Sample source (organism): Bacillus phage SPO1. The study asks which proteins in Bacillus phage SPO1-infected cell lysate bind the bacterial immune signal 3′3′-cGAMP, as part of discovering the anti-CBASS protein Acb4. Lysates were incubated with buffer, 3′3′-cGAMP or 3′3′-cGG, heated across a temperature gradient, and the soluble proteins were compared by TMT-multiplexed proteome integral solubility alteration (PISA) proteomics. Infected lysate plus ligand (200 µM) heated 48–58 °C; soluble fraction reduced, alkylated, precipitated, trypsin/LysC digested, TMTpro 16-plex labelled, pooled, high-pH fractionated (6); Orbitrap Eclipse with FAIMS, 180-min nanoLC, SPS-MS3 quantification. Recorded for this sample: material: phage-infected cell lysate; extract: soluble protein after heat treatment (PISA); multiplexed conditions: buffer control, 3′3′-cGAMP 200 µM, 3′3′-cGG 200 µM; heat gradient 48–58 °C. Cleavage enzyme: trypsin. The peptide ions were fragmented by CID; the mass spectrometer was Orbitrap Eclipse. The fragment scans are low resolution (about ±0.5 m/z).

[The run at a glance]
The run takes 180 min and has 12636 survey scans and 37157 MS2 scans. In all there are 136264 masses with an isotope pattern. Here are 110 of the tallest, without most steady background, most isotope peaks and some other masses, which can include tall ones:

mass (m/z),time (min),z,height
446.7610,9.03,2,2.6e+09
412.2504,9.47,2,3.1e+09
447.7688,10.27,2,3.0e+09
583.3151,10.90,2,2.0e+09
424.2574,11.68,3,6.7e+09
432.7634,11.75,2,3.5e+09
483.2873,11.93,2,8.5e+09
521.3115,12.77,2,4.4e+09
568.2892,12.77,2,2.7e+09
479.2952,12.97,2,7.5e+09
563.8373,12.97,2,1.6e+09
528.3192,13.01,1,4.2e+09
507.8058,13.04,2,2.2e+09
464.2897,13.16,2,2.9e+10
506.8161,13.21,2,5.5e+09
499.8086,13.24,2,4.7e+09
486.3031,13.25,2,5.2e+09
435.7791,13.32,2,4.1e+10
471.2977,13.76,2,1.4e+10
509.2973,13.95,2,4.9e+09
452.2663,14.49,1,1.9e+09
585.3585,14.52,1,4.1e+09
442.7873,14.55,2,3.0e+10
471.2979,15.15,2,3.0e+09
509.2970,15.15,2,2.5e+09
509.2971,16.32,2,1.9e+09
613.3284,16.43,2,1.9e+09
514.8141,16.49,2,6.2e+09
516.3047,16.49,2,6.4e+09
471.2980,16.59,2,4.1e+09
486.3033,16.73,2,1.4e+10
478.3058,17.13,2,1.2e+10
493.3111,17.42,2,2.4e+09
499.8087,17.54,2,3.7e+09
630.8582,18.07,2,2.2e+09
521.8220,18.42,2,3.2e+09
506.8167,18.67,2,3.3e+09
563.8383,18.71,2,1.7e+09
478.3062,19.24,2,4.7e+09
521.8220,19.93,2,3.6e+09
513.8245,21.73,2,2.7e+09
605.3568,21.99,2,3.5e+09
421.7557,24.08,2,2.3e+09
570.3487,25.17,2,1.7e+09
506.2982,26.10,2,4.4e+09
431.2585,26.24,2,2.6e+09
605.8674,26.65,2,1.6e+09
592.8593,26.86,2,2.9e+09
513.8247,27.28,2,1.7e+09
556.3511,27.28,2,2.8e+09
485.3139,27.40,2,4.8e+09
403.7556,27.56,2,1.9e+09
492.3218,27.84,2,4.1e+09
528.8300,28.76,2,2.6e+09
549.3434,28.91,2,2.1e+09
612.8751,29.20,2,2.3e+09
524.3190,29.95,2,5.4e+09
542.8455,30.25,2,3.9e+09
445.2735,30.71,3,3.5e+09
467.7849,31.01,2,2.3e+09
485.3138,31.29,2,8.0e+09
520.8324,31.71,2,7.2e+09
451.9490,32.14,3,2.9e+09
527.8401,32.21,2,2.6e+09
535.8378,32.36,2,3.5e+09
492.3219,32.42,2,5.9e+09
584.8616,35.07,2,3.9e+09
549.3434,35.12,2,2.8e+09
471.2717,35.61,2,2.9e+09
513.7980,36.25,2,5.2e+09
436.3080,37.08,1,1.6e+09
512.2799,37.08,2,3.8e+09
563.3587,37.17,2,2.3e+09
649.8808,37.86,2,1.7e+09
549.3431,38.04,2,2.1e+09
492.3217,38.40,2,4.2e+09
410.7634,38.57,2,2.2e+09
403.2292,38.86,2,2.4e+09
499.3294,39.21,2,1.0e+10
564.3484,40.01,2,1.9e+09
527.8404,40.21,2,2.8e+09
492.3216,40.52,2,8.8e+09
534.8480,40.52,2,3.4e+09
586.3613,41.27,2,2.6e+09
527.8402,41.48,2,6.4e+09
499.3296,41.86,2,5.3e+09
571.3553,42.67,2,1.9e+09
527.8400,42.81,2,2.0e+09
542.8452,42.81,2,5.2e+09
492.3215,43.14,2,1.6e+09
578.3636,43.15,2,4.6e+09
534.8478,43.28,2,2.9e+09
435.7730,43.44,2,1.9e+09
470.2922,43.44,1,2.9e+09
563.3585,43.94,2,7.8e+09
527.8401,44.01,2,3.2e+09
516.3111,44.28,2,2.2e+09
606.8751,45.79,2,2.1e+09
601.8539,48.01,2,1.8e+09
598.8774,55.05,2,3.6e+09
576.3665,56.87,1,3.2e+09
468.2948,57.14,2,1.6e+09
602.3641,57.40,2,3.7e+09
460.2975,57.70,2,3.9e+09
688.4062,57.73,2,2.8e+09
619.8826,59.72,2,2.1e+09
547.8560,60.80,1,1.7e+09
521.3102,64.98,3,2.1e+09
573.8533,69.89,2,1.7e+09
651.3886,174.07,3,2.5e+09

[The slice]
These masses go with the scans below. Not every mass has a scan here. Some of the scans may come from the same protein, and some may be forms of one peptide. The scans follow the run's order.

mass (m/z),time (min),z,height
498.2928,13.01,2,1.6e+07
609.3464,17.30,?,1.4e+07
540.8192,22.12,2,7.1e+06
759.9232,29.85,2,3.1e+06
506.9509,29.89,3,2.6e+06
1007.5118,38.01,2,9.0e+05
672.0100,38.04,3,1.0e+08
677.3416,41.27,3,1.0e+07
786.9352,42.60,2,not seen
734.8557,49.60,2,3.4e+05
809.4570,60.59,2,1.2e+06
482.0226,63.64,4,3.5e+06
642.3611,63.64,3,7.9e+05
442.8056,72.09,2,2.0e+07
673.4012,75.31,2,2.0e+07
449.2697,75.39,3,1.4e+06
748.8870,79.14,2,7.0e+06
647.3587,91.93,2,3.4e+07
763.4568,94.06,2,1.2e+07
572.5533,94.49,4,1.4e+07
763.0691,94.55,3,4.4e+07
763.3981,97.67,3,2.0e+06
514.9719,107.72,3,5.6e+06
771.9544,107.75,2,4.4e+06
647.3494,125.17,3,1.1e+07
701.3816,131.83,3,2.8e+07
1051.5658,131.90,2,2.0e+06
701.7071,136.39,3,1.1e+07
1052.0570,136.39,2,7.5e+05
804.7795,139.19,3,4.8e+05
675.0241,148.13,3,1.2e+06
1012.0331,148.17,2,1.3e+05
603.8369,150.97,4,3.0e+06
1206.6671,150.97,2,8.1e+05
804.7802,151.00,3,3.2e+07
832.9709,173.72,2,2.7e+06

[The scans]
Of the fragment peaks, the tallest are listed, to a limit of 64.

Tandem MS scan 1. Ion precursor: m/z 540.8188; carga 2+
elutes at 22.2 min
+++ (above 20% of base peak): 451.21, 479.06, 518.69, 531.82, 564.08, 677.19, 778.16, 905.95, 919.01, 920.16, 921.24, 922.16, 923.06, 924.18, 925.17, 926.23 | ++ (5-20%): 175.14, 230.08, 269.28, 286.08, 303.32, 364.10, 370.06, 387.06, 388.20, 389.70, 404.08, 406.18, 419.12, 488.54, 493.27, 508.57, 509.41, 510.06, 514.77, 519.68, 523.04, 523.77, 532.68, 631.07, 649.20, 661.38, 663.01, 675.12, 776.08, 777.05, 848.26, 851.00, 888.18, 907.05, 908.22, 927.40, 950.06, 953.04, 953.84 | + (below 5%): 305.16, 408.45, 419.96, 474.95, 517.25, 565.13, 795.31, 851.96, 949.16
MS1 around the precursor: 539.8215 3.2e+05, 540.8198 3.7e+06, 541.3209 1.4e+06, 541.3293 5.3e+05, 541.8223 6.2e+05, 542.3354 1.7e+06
Plausible peptides:
* (tmtpro)-TSAITQR (prob. 0.98)
Assignments: y3 404.08 | y4 517.25 | y6 675.12 | b1 406.18 | b3 564.08 | b4 677.19 | b5 778.16 | y3-NH3 387.06 | a4 649.20 | prec-H2O^2 531.82 | b3 iso1 565.13

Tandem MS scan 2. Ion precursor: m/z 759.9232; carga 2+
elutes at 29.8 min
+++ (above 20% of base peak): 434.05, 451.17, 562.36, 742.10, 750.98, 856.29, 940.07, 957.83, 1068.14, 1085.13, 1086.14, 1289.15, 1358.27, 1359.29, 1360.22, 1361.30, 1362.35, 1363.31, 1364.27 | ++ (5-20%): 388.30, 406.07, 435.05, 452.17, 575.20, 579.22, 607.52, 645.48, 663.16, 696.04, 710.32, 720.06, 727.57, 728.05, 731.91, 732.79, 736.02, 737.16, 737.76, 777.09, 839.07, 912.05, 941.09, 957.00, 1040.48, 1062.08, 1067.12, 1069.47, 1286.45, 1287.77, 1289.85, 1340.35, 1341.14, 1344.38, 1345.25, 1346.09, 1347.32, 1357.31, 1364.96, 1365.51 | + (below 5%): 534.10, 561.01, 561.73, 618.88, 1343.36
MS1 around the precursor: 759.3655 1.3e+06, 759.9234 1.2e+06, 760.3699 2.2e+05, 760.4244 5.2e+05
Plausible peptides:
* (tmtpro)-EQTNYQK(tmtpro) (prob. 0.99)
Assignments: y1 451.17 | y2 579.22 | y3 742.10 | y4 856.29 | y6 1085.13 | b1 434.05 | b3 663.16 | b4 777.09 | b6 1068.14 | a1 406.07 | a2 534.10 | a6 1040.48 | b2 or y2-NH3 562.36 | prec-H2O^2 750.98 | b1 iso1 435.05 | y1 iso1 452.17

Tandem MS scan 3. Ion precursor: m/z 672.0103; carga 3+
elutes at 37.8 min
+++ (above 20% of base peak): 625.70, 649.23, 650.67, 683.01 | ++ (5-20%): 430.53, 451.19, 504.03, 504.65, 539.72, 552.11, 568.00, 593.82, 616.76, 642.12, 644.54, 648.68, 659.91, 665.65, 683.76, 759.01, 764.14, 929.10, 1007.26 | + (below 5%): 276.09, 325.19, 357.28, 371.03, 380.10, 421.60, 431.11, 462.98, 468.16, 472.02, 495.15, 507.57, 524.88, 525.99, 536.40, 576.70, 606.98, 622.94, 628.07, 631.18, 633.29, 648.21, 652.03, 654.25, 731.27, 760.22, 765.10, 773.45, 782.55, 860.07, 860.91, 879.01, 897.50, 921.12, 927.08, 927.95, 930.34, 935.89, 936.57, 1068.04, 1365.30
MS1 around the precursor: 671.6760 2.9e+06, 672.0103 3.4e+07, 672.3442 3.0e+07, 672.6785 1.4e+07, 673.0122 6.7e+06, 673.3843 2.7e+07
Plausible peptides:
* (tmtpro)-YGPHTM(ox)AGDDPTK(tmtpro) (prob. 0.99)
Assignments: y1 451.19 | y2 552.11 | y3 649.23 | y4 764.14 | y9^2 628.07 | b1 468.16 | b4 759.01 | b4^2 380.10 | b5 860.07 | b5^2 430.53 | b7^2 539.72 | b8^2 568.00 | b9^2 625.70 | b10 1365.30 | b10^2 683.01 | y3-H2O 631.18 | y7^2 or b6^2 504.03 | y4 iso1 765.10 | b5 iso1 860.91

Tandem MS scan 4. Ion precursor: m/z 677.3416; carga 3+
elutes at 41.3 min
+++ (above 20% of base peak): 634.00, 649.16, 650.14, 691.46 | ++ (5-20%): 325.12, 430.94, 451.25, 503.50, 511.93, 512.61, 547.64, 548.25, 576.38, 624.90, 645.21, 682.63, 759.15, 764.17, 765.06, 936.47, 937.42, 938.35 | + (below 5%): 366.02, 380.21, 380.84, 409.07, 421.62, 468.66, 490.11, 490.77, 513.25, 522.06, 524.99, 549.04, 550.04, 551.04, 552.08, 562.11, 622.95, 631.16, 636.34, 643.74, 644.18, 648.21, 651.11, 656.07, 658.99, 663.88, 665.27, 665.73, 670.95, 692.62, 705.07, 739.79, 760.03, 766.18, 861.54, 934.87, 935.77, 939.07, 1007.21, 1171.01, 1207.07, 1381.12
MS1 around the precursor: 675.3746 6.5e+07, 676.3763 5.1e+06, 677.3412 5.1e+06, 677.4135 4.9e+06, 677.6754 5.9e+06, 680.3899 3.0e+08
Compared with scan 3, the neutral mass is about 15.99 Da heavier. The peaks in common include scan 3's b4, b4^2, y1, y2, y3 and y4. Shifted by that mass, divided by the ion's charge: that scan's b7^2 to 547.64, b8^2 to 576.38, b9^2 to 634.00, b10^2 to 691.46, y9^2 to 636.34.
Plausible peptides:
* (tmtpro)-YGPHTM(diox)AGDDPTK(tmtpro) (prob. 0.90)
Assignments: y1 451.25 | y2 552.08 | y3 649.16 | y3^2 325.12 | y4 764.17 | y6 936.47 | y7 1007.21 | y9^2 636.34 | b2 524.99 | b4 759.15 | b4^2 380.21 | b6^2 511.93 | b7^2 547.64 | b8^2 576.38 | b9^2 634.00 | b10^2 691.46 | y3 iso1 650.14 | b4 iso1 760.03 | y4 iso1 765.06

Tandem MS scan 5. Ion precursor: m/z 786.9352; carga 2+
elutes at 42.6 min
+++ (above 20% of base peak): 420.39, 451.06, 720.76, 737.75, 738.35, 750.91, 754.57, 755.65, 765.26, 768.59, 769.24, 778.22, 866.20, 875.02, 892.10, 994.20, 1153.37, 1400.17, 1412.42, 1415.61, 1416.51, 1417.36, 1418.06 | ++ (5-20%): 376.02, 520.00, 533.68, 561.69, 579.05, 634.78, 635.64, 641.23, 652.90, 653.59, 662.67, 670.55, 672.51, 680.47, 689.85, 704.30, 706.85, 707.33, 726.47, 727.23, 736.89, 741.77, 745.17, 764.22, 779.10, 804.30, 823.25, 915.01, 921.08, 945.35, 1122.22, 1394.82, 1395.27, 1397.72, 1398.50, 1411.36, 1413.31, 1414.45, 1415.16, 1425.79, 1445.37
Plausible peptides:
* (tmtpro)-DNFGQQQK(tmtpro) (prob. 0.70)
Assignments: y1 451.06 | y2 579.05 | y3 707.33 | y5 892.10 | y7 1153.37 | b5 866.20 | b6 994.20 | b7 1122.22

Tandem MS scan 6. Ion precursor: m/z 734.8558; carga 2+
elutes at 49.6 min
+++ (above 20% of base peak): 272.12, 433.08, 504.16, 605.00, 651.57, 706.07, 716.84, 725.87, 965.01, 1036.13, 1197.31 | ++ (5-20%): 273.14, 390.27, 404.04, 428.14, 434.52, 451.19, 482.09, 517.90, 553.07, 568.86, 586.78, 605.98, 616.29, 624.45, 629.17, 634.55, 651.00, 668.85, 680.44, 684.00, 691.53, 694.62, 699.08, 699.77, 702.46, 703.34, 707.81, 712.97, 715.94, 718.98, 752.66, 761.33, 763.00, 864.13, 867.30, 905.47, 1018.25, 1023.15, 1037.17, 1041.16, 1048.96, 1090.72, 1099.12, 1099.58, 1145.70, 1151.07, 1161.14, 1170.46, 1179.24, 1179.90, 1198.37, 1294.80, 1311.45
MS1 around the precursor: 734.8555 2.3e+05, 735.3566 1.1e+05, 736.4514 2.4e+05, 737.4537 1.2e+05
Plausible peptides: no reliable match

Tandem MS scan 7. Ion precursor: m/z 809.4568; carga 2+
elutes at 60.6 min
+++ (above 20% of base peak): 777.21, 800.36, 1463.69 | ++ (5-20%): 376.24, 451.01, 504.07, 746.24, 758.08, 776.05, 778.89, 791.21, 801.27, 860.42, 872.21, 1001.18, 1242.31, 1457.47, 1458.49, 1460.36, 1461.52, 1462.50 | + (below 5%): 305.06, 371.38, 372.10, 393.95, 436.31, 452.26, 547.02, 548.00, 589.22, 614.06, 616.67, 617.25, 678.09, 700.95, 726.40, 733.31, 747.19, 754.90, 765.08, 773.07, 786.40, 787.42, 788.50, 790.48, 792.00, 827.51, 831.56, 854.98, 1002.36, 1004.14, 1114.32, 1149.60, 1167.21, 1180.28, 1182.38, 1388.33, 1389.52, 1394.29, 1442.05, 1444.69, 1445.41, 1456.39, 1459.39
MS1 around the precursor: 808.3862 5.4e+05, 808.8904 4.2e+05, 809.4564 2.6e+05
Plausible peptides:
* (tmtpro)-AQIENGSYK(tmtpro) (prob. 0.99)
Assignments: y1 451.01 | y2 614.06 | y4 758.08 | y5 872.21 | y6 1001.18 | y7 1114.32 | y8 1242.31 | b2 504.07 | b3 617.25 | b4 746.24 | b5 860.42 | b7 1004.14 | b8 1167.21 | a3 589.22 | prec-H2O^2 800.36 | b4 iso1 747.19 | y6 iso1 1002.36

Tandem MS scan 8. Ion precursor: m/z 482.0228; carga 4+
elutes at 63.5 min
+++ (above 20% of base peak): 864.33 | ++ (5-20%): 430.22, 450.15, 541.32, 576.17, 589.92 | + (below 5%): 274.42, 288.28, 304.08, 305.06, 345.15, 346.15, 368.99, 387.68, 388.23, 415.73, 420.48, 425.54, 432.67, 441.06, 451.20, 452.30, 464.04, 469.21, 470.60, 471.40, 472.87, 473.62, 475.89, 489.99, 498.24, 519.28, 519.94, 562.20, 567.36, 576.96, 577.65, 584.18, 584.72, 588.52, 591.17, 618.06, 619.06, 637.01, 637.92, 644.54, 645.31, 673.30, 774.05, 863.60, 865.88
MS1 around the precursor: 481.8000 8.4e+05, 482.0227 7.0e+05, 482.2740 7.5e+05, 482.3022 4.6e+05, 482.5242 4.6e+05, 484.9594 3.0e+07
Plausible peptides:
* (tmtpro)-K(tmtpro)AETIHFGEER (prob. 0.99)
Assignments: y2 304.08 | y4 489.99 | y5 637.01 | y6^2 387.68 | b3^2 469.21 | b5^2 576.17 | b6^3 430.22 | y5 iso1 637.92

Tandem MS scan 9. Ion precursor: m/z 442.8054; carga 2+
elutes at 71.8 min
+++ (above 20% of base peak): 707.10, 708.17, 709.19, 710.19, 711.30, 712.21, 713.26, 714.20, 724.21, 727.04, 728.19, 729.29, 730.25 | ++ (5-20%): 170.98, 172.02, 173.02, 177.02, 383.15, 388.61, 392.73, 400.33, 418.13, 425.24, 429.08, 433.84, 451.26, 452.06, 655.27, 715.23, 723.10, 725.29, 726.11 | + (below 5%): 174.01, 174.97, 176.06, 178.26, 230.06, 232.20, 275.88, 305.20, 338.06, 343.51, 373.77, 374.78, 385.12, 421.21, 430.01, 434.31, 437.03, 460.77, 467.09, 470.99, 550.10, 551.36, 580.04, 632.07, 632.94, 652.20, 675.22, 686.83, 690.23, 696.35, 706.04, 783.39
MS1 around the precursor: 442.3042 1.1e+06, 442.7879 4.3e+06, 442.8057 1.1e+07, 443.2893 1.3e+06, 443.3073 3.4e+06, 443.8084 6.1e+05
Plausible peptides: no confident match

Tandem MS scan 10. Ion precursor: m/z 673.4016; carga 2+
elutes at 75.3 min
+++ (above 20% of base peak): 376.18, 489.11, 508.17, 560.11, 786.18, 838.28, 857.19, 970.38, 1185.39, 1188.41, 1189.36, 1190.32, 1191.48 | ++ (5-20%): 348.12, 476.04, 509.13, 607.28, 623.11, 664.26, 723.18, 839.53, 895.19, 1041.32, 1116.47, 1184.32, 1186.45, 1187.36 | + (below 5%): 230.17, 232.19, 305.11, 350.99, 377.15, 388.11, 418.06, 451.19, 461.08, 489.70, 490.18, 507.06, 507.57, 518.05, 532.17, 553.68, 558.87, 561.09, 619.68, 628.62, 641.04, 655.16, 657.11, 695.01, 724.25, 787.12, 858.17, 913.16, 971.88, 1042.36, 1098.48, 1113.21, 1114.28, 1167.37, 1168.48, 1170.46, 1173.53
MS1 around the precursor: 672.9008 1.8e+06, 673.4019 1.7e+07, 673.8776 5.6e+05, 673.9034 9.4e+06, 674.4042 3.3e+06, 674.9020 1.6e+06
Plausible peptides:
* (tmtpro)-ALAYDGK(tmtpro) (prob. 0.99)
Assignments: y1 451.19 | y2 508.17 | y3 623.11 | y4 786.18 | y5 857.19 | y6 970.38 | b1 376.18 | b2 489.11 | b3 560.11 | b4 723.18 | b5 838.28 | b6 895.19 | a1 348.12 | a2 461.08 | a3 532.17 | prec-H2O^2 664.26 | b1 iso1 377.15 | y2 iso1 509.13 | b3 iso1 561.09 | b4 iso1 724.25 | y4 iso1 787.12 | y5 iso1 858.17

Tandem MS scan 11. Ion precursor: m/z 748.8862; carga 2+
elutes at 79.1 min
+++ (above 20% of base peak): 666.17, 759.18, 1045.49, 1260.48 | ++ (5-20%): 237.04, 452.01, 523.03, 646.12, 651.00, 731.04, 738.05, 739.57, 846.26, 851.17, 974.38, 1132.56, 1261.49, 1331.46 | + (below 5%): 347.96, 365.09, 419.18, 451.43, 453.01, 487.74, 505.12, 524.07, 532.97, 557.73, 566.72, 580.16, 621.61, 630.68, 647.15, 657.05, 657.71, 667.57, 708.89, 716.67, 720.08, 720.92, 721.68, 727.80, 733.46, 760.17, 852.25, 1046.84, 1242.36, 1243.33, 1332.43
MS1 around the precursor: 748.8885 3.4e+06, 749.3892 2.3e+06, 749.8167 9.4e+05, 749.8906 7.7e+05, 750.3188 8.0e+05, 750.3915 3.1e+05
Plausible peptides:
* (tmtpro)-NNILSQASQAM(ox) (prob. 0.99)
Assignments: y2 237.04 | y3 365.09 | y4 452.01 | y5 523.03 | y6 651.00 | y7 738.05 | y8 851.17 | b2 532.97 | b3 646.12 | b4 759.18 | b5 846.26 | b6 974.38 | b7 1045.49 | b8 1132.56 | b9 1260.48 | b10 1331.46 | b9-H2O 1242.36 | prec-H2O^2 739.57 | y4 iso1 453.01 | y5 iso1 524.07 | b3 iso1 647.15 | b4 iso1 760.17 | y8 iso1 852.25 | b9 iso1 1261.49 | b10 iso1 1332.43

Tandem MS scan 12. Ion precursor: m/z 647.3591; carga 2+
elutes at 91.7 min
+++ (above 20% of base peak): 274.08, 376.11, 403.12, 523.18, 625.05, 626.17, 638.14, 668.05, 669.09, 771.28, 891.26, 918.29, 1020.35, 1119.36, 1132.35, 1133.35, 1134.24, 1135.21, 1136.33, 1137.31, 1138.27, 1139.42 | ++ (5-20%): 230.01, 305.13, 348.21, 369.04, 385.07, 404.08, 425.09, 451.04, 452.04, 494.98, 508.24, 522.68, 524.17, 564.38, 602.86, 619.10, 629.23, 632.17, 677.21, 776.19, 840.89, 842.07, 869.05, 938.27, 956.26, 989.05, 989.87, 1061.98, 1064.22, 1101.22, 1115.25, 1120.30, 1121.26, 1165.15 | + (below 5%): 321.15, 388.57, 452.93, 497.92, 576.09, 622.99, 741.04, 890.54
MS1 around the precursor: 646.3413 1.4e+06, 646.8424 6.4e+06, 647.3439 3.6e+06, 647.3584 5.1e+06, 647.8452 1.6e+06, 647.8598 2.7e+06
Plausible peptides:
* (tmtpro)-AFPGVDEVR (prob. 0.99)
Assignments: y2 274.08 | y3 403.12 | y7 771.28 | y8 918.29 | b1 376.11 | b2 523.18 | b4 677.21 | b5 776.19 | b6 891.26 | b7 1020.35 | b8 1119.36 | y3-H2O 385.07 | a1 348.21 | prec-H2O^2 638.14 | y3 iso1 404.08 | b2 iso1 524.17 | b8 iso1 1120.30

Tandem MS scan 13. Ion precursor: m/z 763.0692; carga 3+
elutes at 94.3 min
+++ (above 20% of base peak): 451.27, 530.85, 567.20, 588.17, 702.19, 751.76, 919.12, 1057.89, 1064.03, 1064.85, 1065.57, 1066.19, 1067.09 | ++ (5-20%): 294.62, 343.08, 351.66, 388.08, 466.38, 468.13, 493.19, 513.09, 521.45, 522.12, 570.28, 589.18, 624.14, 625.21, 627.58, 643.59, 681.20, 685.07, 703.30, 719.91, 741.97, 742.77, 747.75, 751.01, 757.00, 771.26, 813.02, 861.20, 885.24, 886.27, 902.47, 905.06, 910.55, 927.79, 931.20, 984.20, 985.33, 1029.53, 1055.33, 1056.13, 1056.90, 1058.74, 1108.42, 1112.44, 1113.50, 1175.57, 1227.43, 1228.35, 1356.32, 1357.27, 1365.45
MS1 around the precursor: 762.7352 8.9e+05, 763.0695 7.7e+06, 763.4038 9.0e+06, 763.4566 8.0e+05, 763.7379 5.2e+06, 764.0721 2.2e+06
Plausible peptides:
* (tmtpro)-YVGFNVQDETQNHK(tmtpro) (prob. 0.99)
Assignments: y1 451.27 | y2 588.17 | y2^2 294.62 | y3 702.19 | y3^2 351.66 | y5 931.20 | y6^2 530.85 | y12^2 861.20 | y13^2 910.55 | b1 468.13 | b2 567.20 | b3 624.14 | b4 771.26 | b5 885.24 | b7 1112.44 | b8 1227.43 | b13^2 919.12 | y2-H2O 570.28 | prec-H2O^3 757.00 | y2 iso1 589.18 | y3 iso1 703.30 | b5 iso1 886.27 | b7 iso1 1113.50 | b8 iso1 1228.35

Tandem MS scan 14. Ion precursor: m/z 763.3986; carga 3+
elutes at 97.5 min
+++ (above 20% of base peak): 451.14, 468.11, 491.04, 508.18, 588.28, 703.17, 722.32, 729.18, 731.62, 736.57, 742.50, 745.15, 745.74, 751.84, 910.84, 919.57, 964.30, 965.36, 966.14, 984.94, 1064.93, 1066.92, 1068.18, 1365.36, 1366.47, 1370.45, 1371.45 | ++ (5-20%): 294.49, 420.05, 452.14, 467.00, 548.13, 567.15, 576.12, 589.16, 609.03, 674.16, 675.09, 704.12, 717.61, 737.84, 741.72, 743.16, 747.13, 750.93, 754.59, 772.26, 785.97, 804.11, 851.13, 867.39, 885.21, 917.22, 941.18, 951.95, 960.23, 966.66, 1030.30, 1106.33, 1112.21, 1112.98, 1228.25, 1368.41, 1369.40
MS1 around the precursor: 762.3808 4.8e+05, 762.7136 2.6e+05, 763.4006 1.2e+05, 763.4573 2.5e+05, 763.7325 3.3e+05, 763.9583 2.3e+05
Against scan 13, this peptide measures about 0.99 Da heavier. The peaks in common include scan 13's b1, b2, b5, b13^2, y1 and y2.
Plausible peptides:
* (tmtpro)-YVGFNVQDETQN(deam)HK(tmtpro) (prob. 0.95)
Assignments: y1 451.14 | y2 588.28 | y3 703.17 | b1 468.11 | b2 567.15 | b5 885.21 | b10^2 729.18 | b13^2 919.57 | b5-H2O 867.39 | y1 iso1 452.14

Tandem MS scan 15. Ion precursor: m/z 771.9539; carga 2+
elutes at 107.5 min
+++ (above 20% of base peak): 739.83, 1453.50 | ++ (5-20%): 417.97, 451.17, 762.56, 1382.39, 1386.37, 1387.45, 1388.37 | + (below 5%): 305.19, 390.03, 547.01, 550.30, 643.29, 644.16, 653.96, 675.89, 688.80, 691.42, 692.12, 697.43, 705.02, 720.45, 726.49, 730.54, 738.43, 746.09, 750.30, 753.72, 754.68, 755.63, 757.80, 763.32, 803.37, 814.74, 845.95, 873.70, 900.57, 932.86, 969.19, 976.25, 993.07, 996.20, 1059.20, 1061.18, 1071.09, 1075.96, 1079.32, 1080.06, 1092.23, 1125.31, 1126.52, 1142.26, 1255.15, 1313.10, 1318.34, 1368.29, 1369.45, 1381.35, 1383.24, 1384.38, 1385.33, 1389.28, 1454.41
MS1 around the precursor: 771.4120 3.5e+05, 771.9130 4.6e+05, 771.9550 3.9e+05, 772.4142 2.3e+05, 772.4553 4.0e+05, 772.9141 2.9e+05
Plausible peptides:
* (tmtpro)-IEEGLM(ox)VK(tmtpro) (prob. 0.90)
Assignments: y1 451.17 | y6 996.20 | y7 1125.31 | b1 417.97 | b2 547.01 | a1 390.03 | prec-H2O^2 762.56

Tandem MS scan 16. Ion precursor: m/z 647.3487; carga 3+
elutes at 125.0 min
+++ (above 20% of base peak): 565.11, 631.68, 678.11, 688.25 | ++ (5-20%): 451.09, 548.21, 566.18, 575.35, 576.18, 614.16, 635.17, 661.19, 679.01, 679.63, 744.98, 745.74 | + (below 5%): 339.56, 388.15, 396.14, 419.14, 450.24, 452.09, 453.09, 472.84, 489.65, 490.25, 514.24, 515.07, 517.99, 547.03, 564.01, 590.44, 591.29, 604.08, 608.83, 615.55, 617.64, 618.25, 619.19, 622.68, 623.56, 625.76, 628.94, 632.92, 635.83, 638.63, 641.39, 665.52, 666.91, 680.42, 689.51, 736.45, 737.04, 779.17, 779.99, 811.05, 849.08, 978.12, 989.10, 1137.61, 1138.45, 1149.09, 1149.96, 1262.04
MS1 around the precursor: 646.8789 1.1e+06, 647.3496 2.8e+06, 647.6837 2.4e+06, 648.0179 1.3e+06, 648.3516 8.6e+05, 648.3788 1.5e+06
Plausible peptides:
* (tmtpro)-NWDEEGNLLNK(tmtpro) (prob. 0.99)
Assignments: y1 451.09 | y2 565.11 | y3 678.11 | y3^2 339.56 | y4^2 396.14 | y5^2 453.09 | b4 849.08 | b7 1149.09 | b7^2 575.35 | b8^2 631.68 | b9^2 688.25 | b10^2 744.98 | y2-H2O 547.03 | y2-NH3 548.21 | y3-NH3 661.19 | b8-H2O^2 622.68 | y1 iso1 452.09 | y2 iso1 566.18 | y3 iso1 679.01 | b7 iso1 1149.96

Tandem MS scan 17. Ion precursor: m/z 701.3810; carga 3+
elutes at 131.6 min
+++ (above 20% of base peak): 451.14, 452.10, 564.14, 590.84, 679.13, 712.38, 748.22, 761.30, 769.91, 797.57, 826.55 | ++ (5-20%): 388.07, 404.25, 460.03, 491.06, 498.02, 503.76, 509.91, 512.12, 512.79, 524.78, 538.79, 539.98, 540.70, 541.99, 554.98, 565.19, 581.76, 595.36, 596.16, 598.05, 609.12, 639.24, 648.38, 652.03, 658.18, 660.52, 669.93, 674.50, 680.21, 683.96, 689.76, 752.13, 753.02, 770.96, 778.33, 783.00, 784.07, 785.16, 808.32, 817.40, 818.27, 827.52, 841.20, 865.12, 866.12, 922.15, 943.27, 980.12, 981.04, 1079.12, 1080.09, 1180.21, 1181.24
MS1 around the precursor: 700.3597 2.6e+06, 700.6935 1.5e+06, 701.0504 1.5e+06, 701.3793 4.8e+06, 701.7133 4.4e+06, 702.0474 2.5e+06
Plausible peptides:
* (tmtpro)-NGEFIDVTNEDLK(tmtpro) (prob. 0.99)
Assignments: y1 451.14 | y2 564.14 | y3 679.13 | y4 808.32 | y5 922.15 | y6^2 512.12 | b4 752.13 | b5 865.12 | b7^2 540.70 | b8^2 590.84 | b10^2 712.38 | b11^2 769.91 | b12^2 826.55 | b8-H2O^2 581.76 | y1 iso1 452.10 | y2 iso1 565.19 | b4 iso1 753.02 | b5 iso1 866.12

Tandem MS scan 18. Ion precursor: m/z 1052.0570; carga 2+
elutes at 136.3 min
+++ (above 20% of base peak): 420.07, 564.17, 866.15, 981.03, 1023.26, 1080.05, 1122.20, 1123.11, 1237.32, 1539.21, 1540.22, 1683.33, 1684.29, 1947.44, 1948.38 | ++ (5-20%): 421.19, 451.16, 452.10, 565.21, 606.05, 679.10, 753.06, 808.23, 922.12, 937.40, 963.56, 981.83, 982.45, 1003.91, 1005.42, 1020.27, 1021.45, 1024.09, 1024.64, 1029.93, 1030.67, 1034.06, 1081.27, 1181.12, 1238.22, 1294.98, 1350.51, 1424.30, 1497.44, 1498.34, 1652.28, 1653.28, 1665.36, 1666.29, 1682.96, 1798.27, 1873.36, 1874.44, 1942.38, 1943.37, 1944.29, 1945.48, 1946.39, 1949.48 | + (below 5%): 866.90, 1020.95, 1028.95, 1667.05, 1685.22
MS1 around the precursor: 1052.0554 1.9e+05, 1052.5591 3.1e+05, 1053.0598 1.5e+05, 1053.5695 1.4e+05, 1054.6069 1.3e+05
Against scan 17, this peptide measures about 0.98 Da heavier. Recurring here: scan 17's y1, y2, y3, y4 and y5.
Plausible peptides:
* (tmtpro)-N(deam)GEFIDVTNEDLK(tmtpro) (prob. 0.98)
Assignments: y1 451.16 | y2 564.17 | y3 679.10 | y4 808.23 | y5 922.12 | y6 1023.26 | y7 1122.20 | y8 1237.32 | y9 1350.51 | y10 1497.44 | b1 420.07 | b3 606.05 | b4 753.06 | b5 866.15 | b6 981.03 | b10 1424.30 | y6-H2O 1005.42 | b1 iso1 421.19 | y1 iso1 452.10 | y2 iso1 565.21 | y6 iso1 1024.09 | y7 iso1 1123.11 | y8 iso1 1238.22 | y10 iso1 1498.34

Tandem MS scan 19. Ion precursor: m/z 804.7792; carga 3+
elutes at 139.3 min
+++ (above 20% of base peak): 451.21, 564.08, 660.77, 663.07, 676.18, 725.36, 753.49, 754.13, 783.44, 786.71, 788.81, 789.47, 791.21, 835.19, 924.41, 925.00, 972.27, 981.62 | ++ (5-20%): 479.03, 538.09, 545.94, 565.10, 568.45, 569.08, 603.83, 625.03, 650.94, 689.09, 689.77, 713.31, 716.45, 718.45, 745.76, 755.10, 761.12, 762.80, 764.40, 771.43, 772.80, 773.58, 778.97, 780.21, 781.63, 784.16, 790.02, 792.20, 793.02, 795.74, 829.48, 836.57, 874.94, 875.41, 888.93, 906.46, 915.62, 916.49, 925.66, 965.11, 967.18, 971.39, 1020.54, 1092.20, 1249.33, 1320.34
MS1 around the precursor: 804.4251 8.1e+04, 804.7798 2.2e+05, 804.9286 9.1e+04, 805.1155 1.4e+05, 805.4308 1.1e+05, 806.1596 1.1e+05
Plausible peptides:
* (tmtpro)-GELSQGM(ox)ILAGEADGVLK(tmtpro) (prob. 0.90)
Assignments: y1 451.21 | y2 564.08 | y3 663.07 | y5 835.19 | y6 906.46 | y8 1092.20 | b9 1249.33 | b9^2 625.03 | b10 1320.34 | b10^2 660.77 | b11^2 689.09 | b12^2 753.49 | b13^2 789.47 | b15^2 875.41 | b16^2 925.00 | b17^2 981.62 | y2-H2O 545.94 | y2 iso1 565.10

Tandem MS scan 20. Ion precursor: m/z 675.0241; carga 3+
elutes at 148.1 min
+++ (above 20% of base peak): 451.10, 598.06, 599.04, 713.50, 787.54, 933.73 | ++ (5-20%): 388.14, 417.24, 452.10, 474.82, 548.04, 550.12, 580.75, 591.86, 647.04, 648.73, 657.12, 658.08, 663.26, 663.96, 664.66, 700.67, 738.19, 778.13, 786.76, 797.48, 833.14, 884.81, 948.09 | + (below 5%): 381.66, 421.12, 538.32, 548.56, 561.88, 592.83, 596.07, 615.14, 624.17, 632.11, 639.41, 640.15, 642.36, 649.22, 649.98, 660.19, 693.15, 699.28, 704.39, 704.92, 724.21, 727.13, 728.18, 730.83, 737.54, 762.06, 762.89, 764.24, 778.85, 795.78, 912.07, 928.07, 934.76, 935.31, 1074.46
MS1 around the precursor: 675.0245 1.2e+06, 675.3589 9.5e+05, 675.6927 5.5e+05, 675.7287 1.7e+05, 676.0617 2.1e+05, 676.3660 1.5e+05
Plausible peptides:
* (tmtpro)-DGTAIADFSNEFK(tmtpro) (prob. 0.99)
Assignments: y1 451.10 | y2 598.06 | y3 727.13 | b5 762.06 | b6 833.14 | b8^2 548.04 | b9^2 591.86 | b11^2 713.50 | b12^2 786.76 | a3 550.12 | b12-H2O^2 or b12-NH3^2 778.13 | y1 iso1 452.10

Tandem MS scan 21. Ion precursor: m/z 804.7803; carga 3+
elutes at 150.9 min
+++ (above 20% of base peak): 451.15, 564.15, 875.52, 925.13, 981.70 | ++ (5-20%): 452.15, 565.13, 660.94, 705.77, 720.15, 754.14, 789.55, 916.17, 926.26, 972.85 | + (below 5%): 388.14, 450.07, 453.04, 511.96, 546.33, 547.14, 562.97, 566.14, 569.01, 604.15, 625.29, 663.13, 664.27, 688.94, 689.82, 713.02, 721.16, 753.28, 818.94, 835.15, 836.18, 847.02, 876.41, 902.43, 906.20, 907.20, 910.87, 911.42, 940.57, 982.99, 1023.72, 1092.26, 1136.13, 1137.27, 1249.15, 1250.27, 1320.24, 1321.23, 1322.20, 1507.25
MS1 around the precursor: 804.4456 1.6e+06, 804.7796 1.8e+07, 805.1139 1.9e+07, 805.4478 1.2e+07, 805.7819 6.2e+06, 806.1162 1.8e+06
Same precursor as scan 19, but 12 min later. The peaks in common include that scan's b9^2, b10^2, b13^2, b15^2, b16^2, b17^2, y1 and y2.
Plausible peptides:
* (tmtpro)-GELSQGM(ox)ILAGEADGVLK(tmtpro) (prob. 0.99)
Assignments: y1 451.15 | y2 564.15 | y4 720.15 | b3 604.15 | b9^2 625.29 | b10^2 660.94 | b12^2 754.14 | b13^2 789.55 | b15^2 875.52 | b16^2 925.13 | b17^2 981.70 | y1 iso1 452.15 | y2 iso1 565.13 | y4 iso1 721.16

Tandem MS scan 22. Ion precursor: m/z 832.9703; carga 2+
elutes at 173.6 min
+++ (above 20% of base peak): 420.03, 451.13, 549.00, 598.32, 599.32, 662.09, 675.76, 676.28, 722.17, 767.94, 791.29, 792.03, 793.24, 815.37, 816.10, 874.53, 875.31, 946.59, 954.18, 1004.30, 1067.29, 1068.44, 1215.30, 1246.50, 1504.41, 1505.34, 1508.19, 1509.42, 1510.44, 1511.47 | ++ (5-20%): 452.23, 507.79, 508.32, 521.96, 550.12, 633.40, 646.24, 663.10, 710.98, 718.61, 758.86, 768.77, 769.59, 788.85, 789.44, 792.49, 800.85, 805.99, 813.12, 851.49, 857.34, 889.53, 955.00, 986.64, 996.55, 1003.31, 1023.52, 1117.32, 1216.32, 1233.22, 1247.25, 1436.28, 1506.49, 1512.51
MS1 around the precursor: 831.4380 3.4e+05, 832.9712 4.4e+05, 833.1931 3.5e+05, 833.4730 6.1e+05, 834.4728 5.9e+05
Plausible peptides:
* (tmtpro)-DELEYLFK(tmtpro) (prob. 0.99)
Assignments: y1 451.13 | y2 598.32 | y4 874.53 | y5 1003.31 | b1 420.03 | b2 549.00 | b3 662.09 | b4 791.29 | b5 954.18 | b6 1067.29 | y4-NH3 857.34 | y1 iso1 452.23 | b3 iso1 663.10 | b5 iso1 955.00

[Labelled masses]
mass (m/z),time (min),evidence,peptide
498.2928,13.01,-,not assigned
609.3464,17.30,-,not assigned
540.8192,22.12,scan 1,(tmtpro)-TSAITQR
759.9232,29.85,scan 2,(tmtpro)-EQTNYQK(tmtpro)
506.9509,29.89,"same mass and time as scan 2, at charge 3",(tmtpro)-EQTNYQK(tmtpro)
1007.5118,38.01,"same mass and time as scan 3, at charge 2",(tmtpro)-YGPHTM(ox)AGDDPTK(tmtpro)
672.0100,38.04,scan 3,(tmtpro)-YGPHTM(ox)AGDDPTK(tmtpro)
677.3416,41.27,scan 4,(tmtpro)-YGPHTM(diox)AGDDPTK(tmtpro)
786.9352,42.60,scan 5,(tmtpro)-DNFGQQQK(tmtpro) (uncertain)
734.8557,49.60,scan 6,not assigned
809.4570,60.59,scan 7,(tmtpro)-AQIENGSYK(tmtpro)
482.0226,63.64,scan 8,(tmtpro)-K(tmtpro)AETIHFGEER
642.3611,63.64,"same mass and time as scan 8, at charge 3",(tmtpro)-K(tmtpro)AETIHFGEER
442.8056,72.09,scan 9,not assigned
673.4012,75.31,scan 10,(tmtpro)-ALAYDGK(tmtpro)
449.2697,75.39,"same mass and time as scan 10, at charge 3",(tmtpro)-ALAYDGK(tmtpro)
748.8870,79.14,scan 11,(tmtpro)-NNILSQASQAM(ox)
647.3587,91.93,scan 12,(tmtpro)-AFPGVDEVR
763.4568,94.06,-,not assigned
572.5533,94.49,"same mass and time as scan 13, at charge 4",(tmtpro)-YVGFNVQDETQNHK(tmtpro)
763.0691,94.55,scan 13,(tmtpro)-YVGFNVQDETQNHK(tmtpro)
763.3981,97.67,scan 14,(tmtpro)-YVGFNVQDETQN(deam)HK(tmtpro)
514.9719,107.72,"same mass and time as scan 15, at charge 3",(tmtpro)-IEEGLM(ox)VK(tmtpro)
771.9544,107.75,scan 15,(tmtpro)-IEEGLM(ox)VK(tmtpro)
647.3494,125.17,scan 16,(tmtpro)-NWDEEGNLLNK(tmtpro)
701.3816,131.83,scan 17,(tmtpro)-NGEFIDVTNEDLK(tmtpro)
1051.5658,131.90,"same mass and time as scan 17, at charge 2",(tmtpro)-NGEFIDVTNEDLK(tmtpro)
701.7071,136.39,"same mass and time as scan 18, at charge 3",(tmtpro)-N(deam)GEFIDVTNEDLK(tmtpro)
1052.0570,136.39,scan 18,(tmtpro)-N(deam)GEFIDVTNEDLK(tmtpro)
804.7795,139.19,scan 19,(tmtpro)-GELSQGM(ox)ILAGEADGVLK(tmtpro)
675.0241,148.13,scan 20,(tmtpro)-DGTAIADFSNEFK(tmtpro)
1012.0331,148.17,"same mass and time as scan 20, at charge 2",(tmtpro)-DGTAIADFSNEFK(tmtpro)
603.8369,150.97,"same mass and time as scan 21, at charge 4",(tmtpro)-GELSQGM(ox)ILAGEADGVLK(tmtpro)
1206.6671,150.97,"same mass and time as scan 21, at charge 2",(tmtpro)-GELSQGM(ox)ILAGEADGVLK(tmtpro)
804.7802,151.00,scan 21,(tmtpro)-GELSQGM(ox)ILAGEADGVLK(tmtpro)
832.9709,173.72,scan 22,(tmtpro)-DELEYLFK(tmtpro)